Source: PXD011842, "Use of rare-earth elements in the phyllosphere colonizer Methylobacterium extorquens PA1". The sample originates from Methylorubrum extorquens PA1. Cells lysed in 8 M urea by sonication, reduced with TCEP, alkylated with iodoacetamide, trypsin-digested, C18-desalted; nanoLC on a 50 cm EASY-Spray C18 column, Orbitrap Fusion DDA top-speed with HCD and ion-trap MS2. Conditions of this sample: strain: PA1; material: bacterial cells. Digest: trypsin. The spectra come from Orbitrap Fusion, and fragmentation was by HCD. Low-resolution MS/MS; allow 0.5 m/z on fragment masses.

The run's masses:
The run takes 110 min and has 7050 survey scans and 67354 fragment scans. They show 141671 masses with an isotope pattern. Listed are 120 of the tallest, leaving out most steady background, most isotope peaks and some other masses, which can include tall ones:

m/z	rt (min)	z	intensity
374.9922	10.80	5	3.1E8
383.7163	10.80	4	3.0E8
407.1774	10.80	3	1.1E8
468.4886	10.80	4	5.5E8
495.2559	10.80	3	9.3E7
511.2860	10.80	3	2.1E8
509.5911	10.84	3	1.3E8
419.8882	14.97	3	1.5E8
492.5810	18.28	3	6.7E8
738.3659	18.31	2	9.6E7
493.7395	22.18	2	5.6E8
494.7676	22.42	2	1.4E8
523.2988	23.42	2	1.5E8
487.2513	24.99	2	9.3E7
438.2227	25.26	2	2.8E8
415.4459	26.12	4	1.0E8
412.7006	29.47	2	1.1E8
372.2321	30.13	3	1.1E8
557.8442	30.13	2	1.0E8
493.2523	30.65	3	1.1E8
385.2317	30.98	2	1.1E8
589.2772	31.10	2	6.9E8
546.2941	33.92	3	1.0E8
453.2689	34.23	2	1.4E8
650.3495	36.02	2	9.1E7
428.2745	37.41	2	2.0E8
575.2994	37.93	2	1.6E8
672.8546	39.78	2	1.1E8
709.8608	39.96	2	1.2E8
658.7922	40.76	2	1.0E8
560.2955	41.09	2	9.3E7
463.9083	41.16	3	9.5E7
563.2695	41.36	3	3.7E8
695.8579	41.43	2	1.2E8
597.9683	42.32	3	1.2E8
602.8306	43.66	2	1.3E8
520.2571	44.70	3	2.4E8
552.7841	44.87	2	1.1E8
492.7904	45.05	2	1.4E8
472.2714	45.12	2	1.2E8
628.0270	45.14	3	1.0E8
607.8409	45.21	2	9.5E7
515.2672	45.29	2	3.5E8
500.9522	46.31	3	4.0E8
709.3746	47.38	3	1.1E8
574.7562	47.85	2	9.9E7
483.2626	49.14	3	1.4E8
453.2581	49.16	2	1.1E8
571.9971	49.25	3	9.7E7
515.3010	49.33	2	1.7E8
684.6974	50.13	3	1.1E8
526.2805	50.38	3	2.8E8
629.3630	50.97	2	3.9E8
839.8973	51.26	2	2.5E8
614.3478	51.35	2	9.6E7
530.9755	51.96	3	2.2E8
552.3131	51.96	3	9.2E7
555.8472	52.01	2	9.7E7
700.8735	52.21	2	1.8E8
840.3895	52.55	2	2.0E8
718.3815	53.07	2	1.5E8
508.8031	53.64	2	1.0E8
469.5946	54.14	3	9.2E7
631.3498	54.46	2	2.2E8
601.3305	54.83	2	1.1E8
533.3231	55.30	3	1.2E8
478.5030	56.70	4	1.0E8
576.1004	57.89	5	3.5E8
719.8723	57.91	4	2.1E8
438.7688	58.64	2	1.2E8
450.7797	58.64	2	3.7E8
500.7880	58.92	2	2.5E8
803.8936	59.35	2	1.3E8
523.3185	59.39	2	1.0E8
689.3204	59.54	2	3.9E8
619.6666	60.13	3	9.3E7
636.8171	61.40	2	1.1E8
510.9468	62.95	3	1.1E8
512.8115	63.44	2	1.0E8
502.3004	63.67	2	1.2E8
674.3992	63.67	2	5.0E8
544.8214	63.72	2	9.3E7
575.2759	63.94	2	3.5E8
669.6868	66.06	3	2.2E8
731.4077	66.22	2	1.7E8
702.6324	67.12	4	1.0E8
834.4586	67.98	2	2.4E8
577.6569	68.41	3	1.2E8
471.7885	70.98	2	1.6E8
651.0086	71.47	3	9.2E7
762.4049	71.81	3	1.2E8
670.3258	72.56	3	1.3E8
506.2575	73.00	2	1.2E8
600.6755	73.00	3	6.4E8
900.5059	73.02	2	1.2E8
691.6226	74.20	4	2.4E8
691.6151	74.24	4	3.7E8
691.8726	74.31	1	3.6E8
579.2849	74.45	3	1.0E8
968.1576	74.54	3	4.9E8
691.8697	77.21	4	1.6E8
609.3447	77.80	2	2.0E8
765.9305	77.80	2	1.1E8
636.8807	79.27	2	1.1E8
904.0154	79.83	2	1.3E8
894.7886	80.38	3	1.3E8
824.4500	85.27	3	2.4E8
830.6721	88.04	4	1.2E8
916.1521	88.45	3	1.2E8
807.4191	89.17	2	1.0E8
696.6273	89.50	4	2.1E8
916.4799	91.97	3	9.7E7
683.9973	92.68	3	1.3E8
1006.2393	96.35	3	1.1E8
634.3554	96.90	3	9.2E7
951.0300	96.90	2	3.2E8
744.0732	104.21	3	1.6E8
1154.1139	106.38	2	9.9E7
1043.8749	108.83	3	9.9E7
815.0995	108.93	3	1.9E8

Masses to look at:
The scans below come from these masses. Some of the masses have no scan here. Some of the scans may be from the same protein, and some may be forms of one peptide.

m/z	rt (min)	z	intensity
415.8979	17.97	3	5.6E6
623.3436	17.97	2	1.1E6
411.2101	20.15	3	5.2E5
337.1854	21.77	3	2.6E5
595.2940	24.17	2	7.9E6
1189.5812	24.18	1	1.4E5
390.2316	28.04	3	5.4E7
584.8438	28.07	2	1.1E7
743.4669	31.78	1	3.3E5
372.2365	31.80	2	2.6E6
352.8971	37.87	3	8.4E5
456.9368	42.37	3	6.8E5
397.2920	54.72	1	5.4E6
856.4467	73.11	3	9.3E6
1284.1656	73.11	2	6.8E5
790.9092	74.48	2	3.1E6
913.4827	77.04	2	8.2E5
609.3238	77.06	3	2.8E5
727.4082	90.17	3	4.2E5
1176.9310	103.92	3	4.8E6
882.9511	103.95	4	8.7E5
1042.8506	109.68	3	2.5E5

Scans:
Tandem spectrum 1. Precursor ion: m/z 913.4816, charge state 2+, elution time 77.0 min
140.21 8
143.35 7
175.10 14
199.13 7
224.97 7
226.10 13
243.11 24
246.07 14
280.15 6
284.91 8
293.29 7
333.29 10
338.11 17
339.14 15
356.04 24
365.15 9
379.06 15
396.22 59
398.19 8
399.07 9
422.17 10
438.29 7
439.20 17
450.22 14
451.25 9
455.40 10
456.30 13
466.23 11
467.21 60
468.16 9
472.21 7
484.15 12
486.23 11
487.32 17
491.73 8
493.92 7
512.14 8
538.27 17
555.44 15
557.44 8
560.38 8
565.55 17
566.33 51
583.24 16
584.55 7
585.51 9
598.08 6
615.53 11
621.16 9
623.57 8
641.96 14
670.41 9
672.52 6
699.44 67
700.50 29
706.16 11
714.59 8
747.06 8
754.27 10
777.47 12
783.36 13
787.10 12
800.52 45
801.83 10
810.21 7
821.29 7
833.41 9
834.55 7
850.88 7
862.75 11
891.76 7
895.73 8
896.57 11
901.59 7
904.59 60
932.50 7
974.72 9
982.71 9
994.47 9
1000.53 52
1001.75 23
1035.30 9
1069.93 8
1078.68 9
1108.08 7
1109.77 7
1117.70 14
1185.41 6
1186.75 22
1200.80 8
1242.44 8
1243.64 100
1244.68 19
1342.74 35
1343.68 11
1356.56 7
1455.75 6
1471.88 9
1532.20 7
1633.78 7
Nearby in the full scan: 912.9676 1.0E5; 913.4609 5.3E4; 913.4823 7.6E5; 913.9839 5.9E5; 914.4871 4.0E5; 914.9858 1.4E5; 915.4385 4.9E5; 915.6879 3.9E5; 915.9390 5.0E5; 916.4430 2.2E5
Fragment assignments: y(1) at 175.10 | b(2)-H2O at 224.97 | b(2)-NH3 at 226.10 | b(2) at 243.11 | y(2) at 246.07 | b(3)-H2O at 338.11 | b(4)-NH3 at 396.22 | a(5) at 456.30 | b(5)-H2O at 466.23 | b(5)-NH3 at 467.21 | b(5)-NH3 isotope at 468.16 | b(5) at 484.15 | y(4) at 487.32 | b(6)-NH3 at 566.33 | b(6) at 583.24 | y(6) at 699.44 | y(6) isotope at 700.50 | y(7)-NH3 at 783.36 | y(7) at 800.52 | y(8)-NH3 or b(9)-NH3 at 896.57 | precursor-H2O++ at 904.59 | y(9) at 1000.53 | y(10) at 1186.75 | y(11) at 1243.64 | y(11) isotope at 1244.68 | y(12) at 1342.74 | y(12) isotope at 1343.68 | b(16)-H2O at 1633.78
Top hit: QNLGAVGWSLTPDQIAR (99%)
Protein: Aldo/keto reductase (BK022_13730, A0A1S1P582, Methylorubrum extorquens)

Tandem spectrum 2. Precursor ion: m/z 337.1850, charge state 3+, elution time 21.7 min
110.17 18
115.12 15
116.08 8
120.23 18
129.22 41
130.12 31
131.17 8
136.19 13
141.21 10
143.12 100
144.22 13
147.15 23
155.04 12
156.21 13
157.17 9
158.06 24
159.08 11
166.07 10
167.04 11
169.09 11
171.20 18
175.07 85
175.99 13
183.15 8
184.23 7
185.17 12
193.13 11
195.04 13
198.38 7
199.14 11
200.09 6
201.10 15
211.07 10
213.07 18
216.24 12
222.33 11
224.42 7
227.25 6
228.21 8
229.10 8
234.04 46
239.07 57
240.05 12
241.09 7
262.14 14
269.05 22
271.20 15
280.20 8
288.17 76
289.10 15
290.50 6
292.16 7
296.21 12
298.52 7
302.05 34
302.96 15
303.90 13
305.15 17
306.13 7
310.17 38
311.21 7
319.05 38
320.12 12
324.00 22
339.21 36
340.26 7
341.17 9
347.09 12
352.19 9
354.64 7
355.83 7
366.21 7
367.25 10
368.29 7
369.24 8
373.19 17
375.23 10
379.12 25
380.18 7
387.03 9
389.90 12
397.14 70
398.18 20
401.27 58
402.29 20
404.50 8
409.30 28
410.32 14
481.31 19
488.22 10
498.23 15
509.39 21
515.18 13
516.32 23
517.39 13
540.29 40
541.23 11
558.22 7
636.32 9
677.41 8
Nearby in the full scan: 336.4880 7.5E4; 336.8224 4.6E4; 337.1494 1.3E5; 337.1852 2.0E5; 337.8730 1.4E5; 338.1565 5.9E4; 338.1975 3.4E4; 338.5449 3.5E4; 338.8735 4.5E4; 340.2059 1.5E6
Fragment assignments: y(1)-NH3 at 158.06 | y(1) at 175.07 | b(4)++ at 199.14 | a(2) at 211.07 | b(2) at 239.07 | y(2)-NH3 at 271.20 | y(2) at 288.17 | b(3)-H2O at 292.16 | b(6)++ at 305.15 | b(3) at 310.17 | b(4) at 397.14 | b(4) isotope at 398.18 | y(3) at 401.27 | y(3) isotope at 402.29 | y(4) at 516.32
Top hit: THASPDLLR (85%)
Protein: NAD-dependent epimerase/dehydratase family protein (KEC54_16825, A0AAX3WAU5, Methylorubrum extorquens)

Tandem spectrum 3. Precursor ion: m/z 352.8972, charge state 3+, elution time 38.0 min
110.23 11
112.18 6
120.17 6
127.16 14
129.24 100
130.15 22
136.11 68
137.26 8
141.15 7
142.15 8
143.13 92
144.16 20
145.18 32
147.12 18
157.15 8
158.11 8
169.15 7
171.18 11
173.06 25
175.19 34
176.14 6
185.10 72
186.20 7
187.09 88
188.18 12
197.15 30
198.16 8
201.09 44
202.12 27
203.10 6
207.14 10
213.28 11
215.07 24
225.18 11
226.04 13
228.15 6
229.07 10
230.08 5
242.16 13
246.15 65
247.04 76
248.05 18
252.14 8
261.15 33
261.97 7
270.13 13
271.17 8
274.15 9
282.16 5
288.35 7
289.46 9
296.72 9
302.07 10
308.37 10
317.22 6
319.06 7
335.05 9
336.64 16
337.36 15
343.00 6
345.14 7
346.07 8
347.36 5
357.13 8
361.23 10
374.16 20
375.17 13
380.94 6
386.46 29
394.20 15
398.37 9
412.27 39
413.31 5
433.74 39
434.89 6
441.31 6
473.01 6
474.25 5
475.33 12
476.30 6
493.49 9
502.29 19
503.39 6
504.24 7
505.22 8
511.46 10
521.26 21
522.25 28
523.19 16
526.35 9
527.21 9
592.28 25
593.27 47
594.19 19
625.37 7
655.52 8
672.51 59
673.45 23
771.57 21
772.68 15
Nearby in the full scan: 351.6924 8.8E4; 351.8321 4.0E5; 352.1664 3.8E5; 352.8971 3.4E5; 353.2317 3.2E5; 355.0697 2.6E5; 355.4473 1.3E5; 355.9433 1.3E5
Fragment assignments: a(2) at 145.18 | y(1) at 147.12 | b(2) at 173.06 | y(2) at 261.15 | y(5)++ at 308.37 | y(6)++ at 336.64 | y(3) at 374.16 | y(7)++ at 386.46 | y(9)++ at 493.49 | y(4) at 502.29 | y(4) isotope at 503.39 | y(6) at 672.51 | y(6) isotope at 673.45 | y(7) at 771.57
Top hit: ATLVGLKLNK (90%)
Protein: Large ribosomal subunit protein uL30 (rpmD, A9W4S2, Methylorubrum extorquens)

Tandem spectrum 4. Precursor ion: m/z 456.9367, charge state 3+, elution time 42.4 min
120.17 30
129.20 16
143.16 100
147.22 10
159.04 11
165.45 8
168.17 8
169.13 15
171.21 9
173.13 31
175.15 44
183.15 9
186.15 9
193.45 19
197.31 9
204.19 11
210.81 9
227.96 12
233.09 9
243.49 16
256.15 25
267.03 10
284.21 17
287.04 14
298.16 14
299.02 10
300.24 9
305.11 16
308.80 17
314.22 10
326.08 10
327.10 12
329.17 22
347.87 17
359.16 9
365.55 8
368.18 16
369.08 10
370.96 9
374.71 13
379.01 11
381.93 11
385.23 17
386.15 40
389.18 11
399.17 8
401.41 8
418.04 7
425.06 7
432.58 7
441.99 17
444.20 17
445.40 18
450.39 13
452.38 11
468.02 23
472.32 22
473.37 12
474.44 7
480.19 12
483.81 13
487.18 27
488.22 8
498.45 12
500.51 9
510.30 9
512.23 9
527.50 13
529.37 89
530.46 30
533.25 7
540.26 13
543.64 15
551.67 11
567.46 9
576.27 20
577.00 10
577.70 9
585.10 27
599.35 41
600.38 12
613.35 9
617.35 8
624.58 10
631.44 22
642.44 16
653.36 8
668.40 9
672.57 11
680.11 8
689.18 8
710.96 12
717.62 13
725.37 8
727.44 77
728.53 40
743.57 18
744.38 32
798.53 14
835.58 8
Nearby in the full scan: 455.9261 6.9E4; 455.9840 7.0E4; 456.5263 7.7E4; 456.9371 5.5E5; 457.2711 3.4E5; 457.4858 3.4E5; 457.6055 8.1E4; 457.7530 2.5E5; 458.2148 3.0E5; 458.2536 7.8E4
Fragment assignments: a(2) at 173.13 | y(1) at 175.15 | b(2)-H2O at 183.15 | y(3) at 385.23 | y(7)++ at 386.15 | y(8)++ at 450.39 | y(4) at 472.32 | y(5) at 529.37 | y(5) isotope at 530.46 | y(10)++ at 585.10 | b(5) at 599.35 | b(5) isotope at 600.38 | y(6) at 642.44 | b(6) at 727.44 | b(6) isotope at 728.53
Top hit: TVRIEQIGSPIR (99%)
Protein: Large ribosomal subunit protein uL30 (rpmD, A9W4S2, Methylorubrum extorquens)

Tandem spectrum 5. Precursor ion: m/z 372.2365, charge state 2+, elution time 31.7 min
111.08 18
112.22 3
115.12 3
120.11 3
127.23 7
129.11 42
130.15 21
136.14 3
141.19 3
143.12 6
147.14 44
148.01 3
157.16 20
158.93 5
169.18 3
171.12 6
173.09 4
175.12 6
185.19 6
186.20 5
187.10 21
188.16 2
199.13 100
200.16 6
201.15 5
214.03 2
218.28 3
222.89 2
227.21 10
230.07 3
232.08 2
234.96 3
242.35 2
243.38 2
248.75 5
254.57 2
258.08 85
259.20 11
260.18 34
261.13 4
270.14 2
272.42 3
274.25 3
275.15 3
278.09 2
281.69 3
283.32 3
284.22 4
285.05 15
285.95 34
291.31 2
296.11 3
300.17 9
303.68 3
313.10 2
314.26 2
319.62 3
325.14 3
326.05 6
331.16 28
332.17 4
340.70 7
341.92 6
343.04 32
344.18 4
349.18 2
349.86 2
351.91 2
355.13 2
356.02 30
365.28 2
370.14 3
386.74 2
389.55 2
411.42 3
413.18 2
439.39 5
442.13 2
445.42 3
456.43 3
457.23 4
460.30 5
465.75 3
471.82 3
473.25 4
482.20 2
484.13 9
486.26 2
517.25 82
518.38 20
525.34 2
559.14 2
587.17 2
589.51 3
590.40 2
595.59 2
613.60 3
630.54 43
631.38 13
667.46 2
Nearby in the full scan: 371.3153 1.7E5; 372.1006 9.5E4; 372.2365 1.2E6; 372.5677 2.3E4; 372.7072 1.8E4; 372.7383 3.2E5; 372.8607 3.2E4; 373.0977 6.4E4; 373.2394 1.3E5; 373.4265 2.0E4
Fragment assignments: y(1)-H2O at 129.11 | y(1) at 147.14 | a(2) at 199.13 | b(2) at 227.21 | y(2) at 260.18 | b(3) at 284.22 | y(3) at 331.16 | b(4) at 413.18 | y(4) at 460.30 | b(5) at 484.13 | y(5) at 517.25 | y(5) isotope at 518.38 | y(6) at 630.54 | y(6) isotope at 631.38
Top hit: ILGEAIK (98%)
Protein: Aldo/keto reductase (BK022_13730, A0A1S1P582, Methylorubrum extorquens)

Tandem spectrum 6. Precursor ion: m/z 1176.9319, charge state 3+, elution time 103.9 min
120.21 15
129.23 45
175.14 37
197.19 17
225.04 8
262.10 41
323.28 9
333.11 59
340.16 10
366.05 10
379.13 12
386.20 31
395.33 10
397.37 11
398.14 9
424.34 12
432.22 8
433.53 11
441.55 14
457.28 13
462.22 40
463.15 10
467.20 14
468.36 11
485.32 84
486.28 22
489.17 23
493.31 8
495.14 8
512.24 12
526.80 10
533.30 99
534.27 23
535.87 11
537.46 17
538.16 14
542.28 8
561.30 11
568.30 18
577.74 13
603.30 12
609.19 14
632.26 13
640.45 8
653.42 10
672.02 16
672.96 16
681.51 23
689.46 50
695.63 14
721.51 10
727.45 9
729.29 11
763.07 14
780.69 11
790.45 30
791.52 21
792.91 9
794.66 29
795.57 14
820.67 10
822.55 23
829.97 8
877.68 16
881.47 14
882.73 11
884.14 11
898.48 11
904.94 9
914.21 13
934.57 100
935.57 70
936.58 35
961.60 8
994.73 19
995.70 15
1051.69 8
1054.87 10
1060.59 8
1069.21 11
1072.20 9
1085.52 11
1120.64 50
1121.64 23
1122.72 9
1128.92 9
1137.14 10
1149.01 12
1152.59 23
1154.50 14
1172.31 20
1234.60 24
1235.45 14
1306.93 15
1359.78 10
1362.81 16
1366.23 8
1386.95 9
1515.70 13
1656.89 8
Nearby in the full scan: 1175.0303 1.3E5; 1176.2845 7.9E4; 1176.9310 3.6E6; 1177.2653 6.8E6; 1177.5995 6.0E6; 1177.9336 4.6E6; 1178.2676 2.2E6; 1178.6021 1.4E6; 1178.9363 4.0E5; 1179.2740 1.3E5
Fragment assignments: Imm-F at 120.21 | y(1) at 175.14 | y(2) at 262.10 | y(3) at 333.11 | b(4) at 386.20 | b(9)++ at 441.55 | y(4) at 462.22 | y(4) isotope at 463.15 | b(5) at 485.32 | b(5) isotope at 486.28 | y(5) at 533.30 | y(5) isotope at 534.27 | y(6) at 632.26 | b(7) at 681.51 | y(7) at 689.46 | y(8) at 790.45 | b(8) at 794.66 | b(8) isotope at 795.57 | b(9) at 881.47 | y(10) at 934.57 | y(10) isotope at 935.57 | b(10) at 994.73 | b(10) isotope at 995.70 | b(11) at 1051.69 | y(11) at 1120.64 | y(11) isotope at 1121.64 | b(12) at 1152.59 | y(12) at 1234.60 | y(12) isotope at 1235.45 | y(13) at 1362.81 | y(15) at 1656.89
Top hit: SGLKVPVLSLGTATFGGTDAFFQNWGSTGVAEASR (99%)
Protein: Aldo/keto reductase (BK022_13730, A0A1S1P582, Methylorubrum extorquens)

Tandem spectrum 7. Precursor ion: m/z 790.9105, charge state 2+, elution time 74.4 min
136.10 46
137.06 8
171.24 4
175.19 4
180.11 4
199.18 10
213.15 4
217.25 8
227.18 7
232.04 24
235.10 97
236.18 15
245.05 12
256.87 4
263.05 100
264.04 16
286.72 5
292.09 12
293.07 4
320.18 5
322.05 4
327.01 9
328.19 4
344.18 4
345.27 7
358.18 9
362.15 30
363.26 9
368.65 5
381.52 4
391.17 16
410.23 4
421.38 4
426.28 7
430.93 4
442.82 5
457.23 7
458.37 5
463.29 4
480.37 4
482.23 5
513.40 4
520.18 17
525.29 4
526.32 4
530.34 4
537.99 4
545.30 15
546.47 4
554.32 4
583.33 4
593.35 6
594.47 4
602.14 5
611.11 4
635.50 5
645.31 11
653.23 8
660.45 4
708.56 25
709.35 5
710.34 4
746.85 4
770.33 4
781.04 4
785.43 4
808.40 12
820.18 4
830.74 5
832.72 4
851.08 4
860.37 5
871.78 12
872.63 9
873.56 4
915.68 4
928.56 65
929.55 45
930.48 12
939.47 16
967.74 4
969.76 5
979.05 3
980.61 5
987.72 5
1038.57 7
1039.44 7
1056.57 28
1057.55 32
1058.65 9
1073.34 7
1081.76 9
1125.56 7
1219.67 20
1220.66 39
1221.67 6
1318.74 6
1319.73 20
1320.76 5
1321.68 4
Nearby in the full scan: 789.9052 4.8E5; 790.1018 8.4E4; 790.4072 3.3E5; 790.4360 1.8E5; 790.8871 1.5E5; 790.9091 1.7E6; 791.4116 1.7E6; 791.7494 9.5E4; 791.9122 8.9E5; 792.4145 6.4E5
Fragment assignments: y(1) at 175.19 | y(2) at 232.04 | a(2) at 235.10 | b(2)-H2O at 245.05 | b(2) at 263.05 | b(3)-H2O at 344.18 | y(3) at 345.27 | b(3) at 362.15 | b(3) isotope at 363.26 | b(4) at 525.29 | y(5) at 545.30 | y(5) isotope at 546.47 | b(5) at 653.23 | y(6) at 708.56 | y(7) at 871.78 | y(8) at 928.56 | y(8) isotope at 929.55 | y(9)-H2O at 1038.57 | y(9) at 1056.57 | y(10) at 1219.67 | y(11) at 1318.74
Top hit: YVVYQGYYSLIGR (99%)
Protein: Aldo/keto reductase (BK022_13730, A0A1S1P582, Methylorubrum extorquens)

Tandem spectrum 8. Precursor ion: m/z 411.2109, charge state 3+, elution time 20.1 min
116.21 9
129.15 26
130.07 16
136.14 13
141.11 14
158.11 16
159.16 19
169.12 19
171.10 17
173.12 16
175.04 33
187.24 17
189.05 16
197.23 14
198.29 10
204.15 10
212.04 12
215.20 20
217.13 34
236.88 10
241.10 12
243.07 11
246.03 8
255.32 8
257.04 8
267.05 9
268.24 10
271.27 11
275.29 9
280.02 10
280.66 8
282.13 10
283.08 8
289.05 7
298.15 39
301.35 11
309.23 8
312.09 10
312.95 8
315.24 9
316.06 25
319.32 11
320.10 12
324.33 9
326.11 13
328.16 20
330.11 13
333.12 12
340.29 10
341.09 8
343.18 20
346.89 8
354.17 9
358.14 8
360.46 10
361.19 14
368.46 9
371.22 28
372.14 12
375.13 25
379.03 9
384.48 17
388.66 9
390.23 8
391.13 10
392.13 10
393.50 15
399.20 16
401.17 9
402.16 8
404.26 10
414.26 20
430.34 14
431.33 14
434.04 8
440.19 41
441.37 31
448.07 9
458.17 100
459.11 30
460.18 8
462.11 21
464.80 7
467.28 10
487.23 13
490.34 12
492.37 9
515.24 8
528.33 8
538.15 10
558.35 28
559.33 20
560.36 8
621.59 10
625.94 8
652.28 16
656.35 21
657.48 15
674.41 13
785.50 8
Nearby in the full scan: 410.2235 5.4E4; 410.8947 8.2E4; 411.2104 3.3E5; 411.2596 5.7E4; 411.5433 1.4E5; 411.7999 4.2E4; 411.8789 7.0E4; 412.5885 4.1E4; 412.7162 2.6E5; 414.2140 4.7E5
Fragment assignments: y(1) at 175.04 | y(2)-NH3 at 257.04 | b(3)-H2O at 298.15 | b(3) at 316.06 | y(3) at 361.19 | y(4)-H2O at 440.19 | y(4) at 458.17 | y(4) isotope at 459.11 | b(5) at 558.35 | y(6) at 674.41 | y(7)-H2O at 785.50
Top hit: VSELEDTPSVR (99%)
Protein: Large ribosomal subunit protein uL30 (rpmD, A9W4S2, Methylorubrum extorquens)

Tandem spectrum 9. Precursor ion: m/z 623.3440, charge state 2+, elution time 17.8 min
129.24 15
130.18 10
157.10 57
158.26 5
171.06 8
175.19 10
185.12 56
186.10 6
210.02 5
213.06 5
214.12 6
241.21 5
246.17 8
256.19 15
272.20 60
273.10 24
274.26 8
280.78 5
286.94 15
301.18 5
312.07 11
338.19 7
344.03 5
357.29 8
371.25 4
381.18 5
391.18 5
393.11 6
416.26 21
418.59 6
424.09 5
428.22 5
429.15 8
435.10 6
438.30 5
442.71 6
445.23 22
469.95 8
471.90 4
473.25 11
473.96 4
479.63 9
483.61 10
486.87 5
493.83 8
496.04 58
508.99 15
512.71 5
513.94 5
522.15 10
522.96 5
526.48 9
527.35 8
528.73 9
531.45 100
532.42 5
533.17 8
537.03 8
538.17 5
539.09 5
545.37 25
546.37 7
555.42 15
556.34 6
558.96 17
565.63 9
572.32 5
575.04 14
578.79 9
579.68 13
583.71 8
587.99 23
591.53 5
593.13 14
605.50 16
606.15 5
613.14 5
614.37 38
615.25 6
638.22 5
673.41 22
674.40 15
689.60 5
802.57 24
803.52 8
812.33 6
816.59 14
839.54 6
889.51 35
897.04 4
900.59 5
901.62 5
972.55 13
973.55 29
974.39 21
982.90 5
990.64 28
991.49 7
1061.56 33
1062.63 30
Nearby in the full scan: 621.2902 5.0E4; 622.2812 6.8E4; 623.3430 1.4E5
Fragment assignments: a(2) or y(1)-H2O at 157.10 | y(1) at 175.19 | b(2) at 185.12 | y(2) at 246.17 | b(3) at 256.19 | b(4) at 357.29 | y(4) at 416.26 | y(8)++ at 445.23 | y(9)++ at 496.04 | y(10)++ at 531.45 | y(5) at 545.37 | y(5) isotope at 546.37 | y(11)++ at 587.99 | precursor-H2O++ at 614.37 | y(6) at 673.41 | y(7) at 802.57 | y(7) isotope at 803.52 | y(8) at 889.51 | y(9)-H2O or a(10) at 972.55 | y(9)-NH3 at 973.55 | y(9)-NH3 isotope at 974.39 | y(9) at 990.64 | y(9) isotope at 991.49 | y(10) at 1061.56
Top hit: ALATSEKEGLAR (99%)
Protein: Aldo/keto reductase (BK022_13730, A0A1S1P582, Methylorubrum extorquens)

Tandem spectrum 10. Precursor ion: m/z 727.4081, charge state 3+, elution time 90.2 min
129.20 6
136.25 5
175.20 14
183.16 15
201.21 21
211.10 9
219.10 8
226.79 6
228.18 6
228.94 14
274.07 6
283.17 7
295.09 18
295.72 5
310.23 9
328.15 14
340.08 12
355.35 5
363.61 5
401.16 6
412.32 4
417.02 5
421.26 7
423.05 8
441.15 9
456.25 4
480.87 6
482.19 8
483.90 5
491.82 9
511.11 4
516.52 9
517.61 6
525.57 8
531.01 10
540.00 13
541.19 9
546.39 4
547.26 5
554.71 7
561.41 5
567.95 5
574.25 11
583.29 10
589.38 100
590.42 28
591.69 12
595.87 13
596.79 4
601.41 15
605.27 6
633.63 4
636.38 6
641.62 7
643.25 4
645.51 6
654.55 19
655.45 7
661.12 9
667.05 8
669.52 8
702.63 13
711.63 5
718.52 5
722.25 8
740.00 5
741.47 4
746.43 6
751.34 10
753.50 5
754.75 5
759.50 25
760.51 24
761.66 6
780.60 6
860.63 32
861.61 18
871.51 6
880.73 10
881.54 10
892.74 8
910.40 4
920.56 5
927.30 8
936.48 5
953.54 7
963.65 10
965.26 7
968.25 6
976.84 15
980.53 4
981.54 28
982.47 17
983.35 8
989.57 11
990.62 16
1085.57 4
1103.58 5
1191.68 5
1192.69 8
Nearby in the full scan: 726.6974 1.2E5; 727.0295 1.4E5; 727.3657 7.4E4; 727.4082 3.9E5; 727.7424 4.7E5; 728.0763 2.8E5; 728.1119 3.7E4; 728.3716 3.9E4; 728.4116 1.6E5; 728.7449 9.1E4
Fragment assignments: y(1) at 175.20 | a(2) at 201.21 | b(2)-H2O or y(3)++ at 211.10 | b(3)-H2O at 310.23 | b(3) at 328.15 | y(3) at 421.26 | b(10)-H2O++ at 531.01 | b(10)++ at 540.00 | y(5) at 589.38 | y(5) isotope at 590.42 | b(6)-H2O at 636.38 | b(6) at 654.55 | b(6) isotope at 655.45 | b(12)++ at 661.12 | y(6) or b(13)-H2O++ at 702.63 | b(13)++ at 711.63 | b(14)++ at 740.00 | y(7)-H2O at 741.47 | b(7) at 751.34 | y(7) at 759.50 | y(8) at 860.63 | y(8) isotope at 861.61 | b(17)++ or b(8) at 880.73 | y(17)++ at 927.30 | b(9)-H2O at 963.65 | y(18)++ at 976.84 | b(9) at 981.54 | b(9) isotope at 982.47 | y(9) at 989.57 | b(11) at 1191.68
Top hit: DLVGRLPETPLETGIPAFVR (99%)
Protein: NAD-dependent epimerase/dehydratase family protein (KEC54_16825, A0AAX3WAU5, Methylorubrum extorquens)

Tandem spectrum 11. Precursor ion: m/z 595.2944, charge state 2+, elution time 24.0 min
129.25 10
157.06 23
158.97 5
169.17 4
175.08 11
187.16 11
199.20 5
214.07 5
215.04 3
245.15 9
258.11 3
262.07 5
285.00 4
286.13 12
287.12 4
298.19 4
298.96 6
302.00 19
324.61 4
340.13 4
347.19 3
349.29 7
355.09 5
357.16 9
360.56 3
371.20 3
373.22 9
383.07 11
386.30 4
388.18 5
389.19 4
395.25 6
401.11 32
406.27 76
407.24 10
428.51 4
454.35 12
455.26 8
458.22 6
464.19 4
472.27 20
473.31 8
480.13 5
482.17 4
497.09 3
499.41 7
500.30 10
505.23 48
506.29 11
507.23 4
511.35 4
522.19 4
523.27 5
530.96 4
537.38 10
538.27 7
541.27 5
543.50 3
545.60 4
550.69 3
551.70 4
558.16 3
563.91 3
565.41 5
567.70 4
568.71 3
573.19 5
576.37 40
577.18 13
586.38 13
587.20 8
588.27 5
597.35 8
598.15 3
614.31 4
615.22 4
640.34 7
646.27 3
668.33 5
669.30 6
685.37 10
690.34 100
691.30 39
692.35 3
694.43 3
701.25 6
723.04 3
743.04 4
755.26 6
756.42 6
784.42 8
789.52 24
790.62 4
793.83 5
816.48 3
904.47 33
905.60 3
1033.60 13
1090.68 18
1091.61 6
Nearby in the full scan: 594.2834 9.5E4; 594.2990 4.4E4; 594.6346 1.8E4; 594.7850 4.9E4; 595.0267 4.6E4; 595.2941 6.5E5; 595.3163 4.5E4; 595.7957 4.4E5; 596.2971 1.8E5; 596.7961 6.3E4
Fragment assignments: a(2) at 129.25 | b(2) at 157.06 | y(1) at 175.08 | y(2)-NH3 at 245.15 | a(3) at 258.11 | y(2) at 262.07 | b(3) at 286.13 | y(3) at 349.29 | a(4) at 373.22 | b(4)-H2O at 383.07 | y(4)-H2O at 388.18 | b(4) at 401.11 | y(4) at 406.27 | y(4) isotope at 407.24 | a(5) at 472.27 | b(5)-H2O at 482.17 | b(5) at 500.30 | y(5) at 505.23 | y(5) isotope at 506.29 | y(6) at 576.37 | y(6) isotope at 577.18 | precursor-H2O++ at 586.38 | b(6)-NH3 at 597.35 | b(6) at 614.31 | b(7)-NH3 at 668.33 | b(7) at 685.37 | y(7) at 690.34 | y(7) isotope at 691.30 | b(8) at 784.42 | y(8) at 789.52 | y(8) isotope at 790.62 | y(9) at 904.47 | y(9) isotope at 905.60 | y(10) at 1033.60 | y(11) at 1090.68 | y(11) isotope at 1091.61
Top hit: VGEDVNAVGSSR (99%)
Protein: Aldo/keto reductase (BK022_13730, A0A1S1P582, Methylorubrum extorquens)

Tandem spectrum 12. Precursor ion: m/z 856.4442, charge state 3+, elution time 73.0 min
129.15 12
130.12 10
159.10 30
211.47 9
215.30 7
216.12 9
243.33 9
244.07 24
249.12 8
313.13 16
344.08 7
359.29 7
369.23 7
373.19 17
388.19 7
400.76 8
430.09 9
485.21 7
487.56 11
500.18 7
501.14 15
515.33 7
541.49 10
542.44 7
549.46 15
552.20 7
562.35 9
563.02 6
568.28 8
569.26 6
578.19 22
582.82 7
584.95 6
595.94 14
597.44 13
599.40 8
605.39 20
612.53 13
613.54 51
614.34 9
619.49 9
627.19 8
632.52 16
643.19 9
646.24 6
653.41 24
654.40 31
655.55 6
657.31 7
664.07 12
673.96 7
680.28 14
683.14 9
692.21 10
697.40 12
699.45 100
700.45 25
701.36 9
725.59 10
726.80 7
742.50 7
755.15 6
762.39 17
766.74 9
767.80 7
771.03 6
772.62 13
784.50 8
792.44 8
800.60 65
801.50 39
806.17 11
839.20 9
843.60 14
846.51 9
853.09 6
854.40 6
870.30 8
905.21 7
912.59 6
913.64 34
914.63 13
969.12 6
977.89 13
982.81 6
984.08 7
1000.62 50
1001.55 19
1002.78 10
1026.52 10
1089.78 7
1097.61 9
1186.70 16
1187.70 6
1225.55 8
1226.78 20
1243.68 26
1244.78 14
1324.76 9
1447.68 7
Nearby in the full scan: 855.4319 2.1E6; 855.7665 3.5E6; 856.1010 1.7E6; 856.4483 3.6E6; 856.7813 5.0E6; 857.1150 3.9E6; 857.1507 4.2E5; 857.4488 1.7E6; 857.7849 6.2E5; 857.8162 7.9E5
Compared with scan 1, the neutral mass is about 741.36 Da heavier. Shared peaks include that scan's y(6), y(7), y(9), y(10) and y(11). Shifted by that mass: that scan's b(6) to 1324.76 (b(12) here).
Fragment assignments: Imm-W at 159.10 | a(2) at 216.12 | b(2) at 244.07 | y(3) at 359.29 | b(3) at 373.19 | y(7)++ at 400.76 | b(4) or y(9)++ at 501.14 | b(9)++ at 549.46 | b(11)++ at 613.54 | y(6) at 699.45 | y(6) isotope at 700.45 | b(6) at 742.50 | b(14)++ at 784.50 | y(15)++ at 792.44 | y(7) at 800.60 | y(7) isotope at 801.50 | y(8) or y(17)++ at 913.64 | y(18)++ at 977.89 | y(9) at 1000.62 | y(9) isotope at 1001.55 | b(9) at 1097.61 | y(10) at 1186.70 | y(10) isotope at 1187.70 | y(11) at 1243.68 | y(11) isotope at 1244.78 | b(12) at 1324.76
Top hit: NEEQLKQNLGAVGWSLTPDQIAR (99%)
Protein: Aldo/keto reductase (BK022_13730, A0A1S1P582, Methylorubrum extorquens)

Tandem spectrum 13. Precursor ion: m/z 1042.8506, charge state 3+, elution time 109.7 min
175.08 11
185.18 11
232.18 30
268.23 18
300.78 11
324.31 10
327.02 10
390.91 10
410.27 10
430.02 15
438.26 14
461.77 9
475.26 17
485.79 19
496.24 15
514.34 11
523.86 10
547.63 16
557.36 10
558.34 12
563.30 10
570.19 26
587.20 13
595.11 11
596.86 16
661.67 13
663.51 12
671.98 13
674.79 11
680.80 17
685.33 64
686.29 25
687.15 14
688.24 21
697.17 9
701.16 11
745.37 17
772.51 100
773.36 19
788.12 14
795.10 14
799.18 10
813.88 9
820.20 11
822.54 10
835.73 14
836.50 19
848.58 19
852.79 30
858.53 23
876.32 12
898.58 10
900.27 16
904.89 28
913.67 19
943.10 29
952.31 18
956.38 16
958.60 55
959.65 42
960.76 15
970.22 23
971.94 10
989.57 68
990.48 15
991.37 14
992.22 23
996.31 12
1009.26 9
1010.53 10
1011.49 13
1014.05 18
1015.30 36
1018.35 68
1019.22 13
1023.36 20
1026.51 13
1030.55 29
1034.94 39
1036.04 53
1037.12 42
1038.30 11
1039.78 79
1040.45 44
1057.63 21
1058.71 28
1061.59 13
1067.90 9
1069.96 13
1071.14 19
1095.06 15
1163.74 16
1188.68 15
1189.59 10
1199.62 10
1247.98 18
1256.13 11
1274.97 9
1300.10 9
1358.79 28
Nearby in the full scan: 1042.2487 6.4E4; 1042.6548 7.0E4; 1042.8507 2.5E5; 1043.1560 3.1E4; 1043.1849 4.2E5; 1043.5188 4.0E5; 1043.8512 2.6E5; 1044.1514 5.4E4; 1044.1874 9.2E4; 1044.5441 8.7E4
Fragment assignments: y(1) at 175.08 | y(2) at 232.18 | b(6)++ at 430.02 | y(4) at 475.26 | y(6) or b(11)++ at 685.33 | b(5) at 745.37 | y(7) at 772.51 | y(7) isotope at 773.36 | b(14)++ at 835.73 | b(6) at 858.53 | b(16)++ at 913.67 | y(8) at 958.60 | y(8) isotope at 959.65 | b(17)++ at 970.22 | b(7) at 989.57 | b(7) isotope at 990.48 | y(9) at 1057.63 | y(10) at 1188.68 | y(10) isotope at 1189.59 | b(9) at 1199.62 | y(12) at 1358.79
Top hit: HYEWELMPLGLDQGVGLMVWSPLGWGR (99%)
Protein: Aldo/keto reductase (BK022_13730, A0A1S1P582, Methylorubrum extorquens)

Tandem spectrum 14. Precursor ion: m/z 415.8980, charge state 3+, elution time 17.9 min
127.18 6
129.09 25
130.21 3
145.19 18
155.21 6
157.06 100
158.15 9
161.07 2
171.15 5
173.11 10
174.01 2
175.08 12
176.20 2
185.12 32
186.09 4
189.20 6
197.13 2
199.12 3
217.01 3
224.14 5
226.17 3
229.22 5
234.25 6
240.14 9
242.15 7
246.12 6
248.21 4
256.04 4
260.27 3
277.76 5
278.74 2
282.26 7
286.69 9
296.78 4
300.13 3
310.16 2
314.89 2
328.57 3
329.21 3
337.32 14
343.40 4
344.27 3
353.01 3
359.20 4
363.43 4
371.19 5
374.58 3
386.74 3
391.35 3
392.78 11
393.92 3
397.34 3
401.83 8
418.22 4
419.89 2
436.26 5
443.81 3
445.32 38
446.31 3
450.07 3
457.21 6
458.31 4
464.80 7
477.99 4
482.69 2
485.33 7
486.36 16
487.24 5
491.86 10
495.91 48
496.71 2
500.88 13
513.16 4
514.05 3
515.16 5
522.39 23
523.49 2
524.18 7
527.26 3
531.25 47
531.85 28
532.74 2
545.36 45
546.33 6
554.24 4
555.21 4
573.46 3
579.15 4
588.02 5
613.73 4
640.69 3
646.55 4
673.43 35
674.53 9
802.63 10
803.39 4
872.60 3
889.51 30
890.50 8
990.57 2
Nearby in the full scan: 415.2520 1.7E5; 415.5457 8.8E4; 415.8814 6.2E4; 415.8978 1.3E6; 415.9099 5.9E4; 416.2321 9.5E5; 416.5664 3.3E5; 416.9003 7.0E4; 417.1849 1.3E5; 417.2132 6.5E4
Same neutral mass as scan 9, in a different charge state and at about the same time. The peaks in common include scan 9's y(2), y(5), y(6), y(8), y(8)++, y(9), y(9)++ and y(10)++.
Fragment assignments: y(1)-H2O or a(2) at 157.06 | y(1) at 175.08 | b(2) at 185.12 | y(2) at 246.12 | y(6)++ at 337.32 | y(3) at 359.20 | y(7)-H2O++ at 392.78 | y(8)++ at 445.32 | b(10)-H2O++ at 491.86 | y(9)++ at 495.91 | b(10)++ at 500.88 | y(10)-H2O++ at 522.39 | y(10)++ at 531.25 | y(5) at 545.36 | y(5) isotope at 546.33 | y(6) at 673.43 | y(6) isotope at 674.53 | y(8) at 889.51 | y(8) isotope at 890.50 | y(9) at 990.57
Top hit: ALATSEKEGLAR (99%)
Protein: Aldo/keto reductase (BK022_13730, A0A1S1P582, Methylorubrum extorquens)

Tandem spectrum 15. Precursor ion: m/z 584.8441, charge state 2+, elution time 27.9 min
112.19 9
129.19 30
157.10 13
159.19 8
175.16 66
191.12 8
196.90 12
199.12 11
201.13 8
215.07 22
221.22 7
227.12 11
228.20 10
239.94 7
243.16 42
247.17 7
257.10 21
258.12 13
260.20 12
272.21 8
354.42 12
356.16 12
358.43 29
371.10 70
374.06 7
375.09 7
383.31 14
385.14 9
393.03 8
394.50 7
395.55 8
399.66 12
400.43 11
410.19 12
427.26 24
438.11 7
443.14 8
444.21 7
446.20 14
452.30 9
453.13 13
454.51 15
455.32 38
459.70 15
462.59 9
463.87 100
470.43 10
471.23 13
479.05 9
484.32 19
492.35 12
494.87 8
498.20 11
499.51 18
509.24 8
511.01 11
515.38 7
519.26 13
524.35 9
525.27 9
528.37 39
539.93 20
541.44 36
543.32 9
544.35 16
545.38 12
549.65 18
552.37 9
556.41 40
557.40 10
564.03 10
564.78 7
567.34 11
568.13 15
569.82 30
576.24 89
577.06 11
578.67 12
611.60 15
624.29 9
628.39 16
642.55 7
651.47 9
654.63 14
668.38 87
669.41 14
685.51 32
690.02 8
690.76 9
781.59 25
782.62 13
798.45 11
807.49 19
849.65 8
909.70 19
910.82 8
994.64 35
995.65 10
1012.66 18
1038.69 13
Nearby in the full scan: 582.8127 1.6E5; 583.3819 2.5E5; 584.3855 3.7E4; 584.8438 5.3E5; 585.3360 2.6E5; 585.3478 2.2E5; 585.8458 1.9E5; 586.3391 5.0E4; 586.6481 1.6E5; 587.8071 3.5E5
Fragment assignments: y(1) at 175.16 | b(2) at 243.16 | b(3) at 371.10 | y(8)++ at 463.87 | b(4) at 484.32 | b(5)-NH3 or y(4)-NH3 at 524.35 | y(9)++ at 528.37 | y(4) at 541.44 | precursor-H2O++ at 576.24 | b(6) or y(5) at 628.39 | y(6) at 685.51 | y(7) at 798.45 | b(9) at 994.64 | b(9) isotope at 995.65
Top hit: IEQIGSPIRR (99%)
Protein: Large ribosomal subunit protein uL30 (rpmD, A9W4S2, Methylorubrum extorquens)

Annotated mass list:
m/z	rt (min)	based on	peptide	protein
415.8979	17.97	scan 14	ALATSEKEGLAR	Aldo/keto reductase (A0A1S1P582)
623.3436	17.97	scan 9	ALATSEKEGLAR	Aldo/keto reductase (A0A1S1P582)
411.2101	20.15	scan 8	VSELEDTPSVR	rpmD
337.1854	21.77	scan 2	THASPDLLR	NAD-dependent epimerase/dehydratase family protein (A0AAX3WAU5)
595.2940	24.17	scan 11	VGEDVNAVGSSR	Aldo/keto reductase (A0A1S1P582)
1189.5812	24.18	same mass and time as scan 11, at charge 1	VGEDVNAVGSSR	Aldo/keto reductase (A0A1S1P582)
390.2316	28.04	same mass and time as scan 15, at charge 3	IEQIGSPIRR	rpmD
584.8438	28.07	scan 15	IEQIGSPIRR	rpmD
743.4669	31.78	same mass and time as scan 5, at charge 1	ILGEAIK	Aldo/keto reductase (A0A1S1P582)
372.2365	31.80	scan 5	ILGEAIK	Aldo/keto reductase (A0A1S1P582)
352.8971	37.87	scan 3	ATLVGLKLNK	rpmD
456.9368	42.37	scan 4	TVRIEQIGSPIR	rpmD
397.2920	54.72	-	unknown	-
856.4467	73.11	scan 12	NEEQLKQNLGAVGWSLTPDQIAR	Aldo/keto reductase (A0A1S1P582)
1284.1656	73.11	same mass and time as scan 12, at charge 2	NEEQLKQNLGAVGWSLTPDQIAR	Aldo/keto reductase (A0A1S1P582)
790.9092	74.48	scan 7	YVVYQGYYSLIGR	Aldo/keto reductase (A0A1S1P582)
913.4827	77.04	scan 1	QNLGAVGWSLTPDQIAR	Aldo/keto reductase (A0A1S1P582)
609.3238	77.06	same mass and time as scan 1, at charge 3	QNLGAVGWSLTPDQIAR	Aldo/keto reductase (A0A1S1P582)
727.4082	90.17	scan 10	DLVGRLPETPLETGIPAFVR	NAD-dependent epimerase/dehydratase family protein (A0AAX3WAU5)
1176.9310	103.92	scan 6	SGLKVPVLSLGTATFGGTDAFFQNWGSTGVAEASR	Aldo/keto reductase (A0A1S1P582)
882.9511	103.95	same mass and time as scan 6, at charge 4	SGLKVPVLSLGTATFGGTDAFFQNWGSTGVAEASR	Aldo/keto reductase (A0A1S1P582)
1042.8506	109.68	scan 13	HYEWELMPLGLDQGVGLMVWSPLGWGR	Aldo/keto reductase (A0A1S1P582)

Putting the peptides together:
- Scans 1, 5, 6, 7, 9, 11, 12, 13 and 14: 8 peptides of Aldo/keto reductase (BK022_13730, A0A1S1P582, Methylorubrum extorquens). These scans cover residues 9-43, 70-76, 92-103, 168-219 and 293-315 of its 344 residues.
- Scans 2 and 10: 2 peptides of NAD-dependent epimerase/dehydratase family protein (KEC54_16825, A0AAX3WAU5, Methylorubrum extorquens). These scans cover residues 300-328 of its 337 residues.
- Scans 3, 4, 8 and 15: 4 peptides of Large ribosomal subunit protein uL30 (rpmD, A9W4S2, Methylorubrum extorquens). These scans cover residues 5-17, 23-32 and 36-46 of its 64 residues.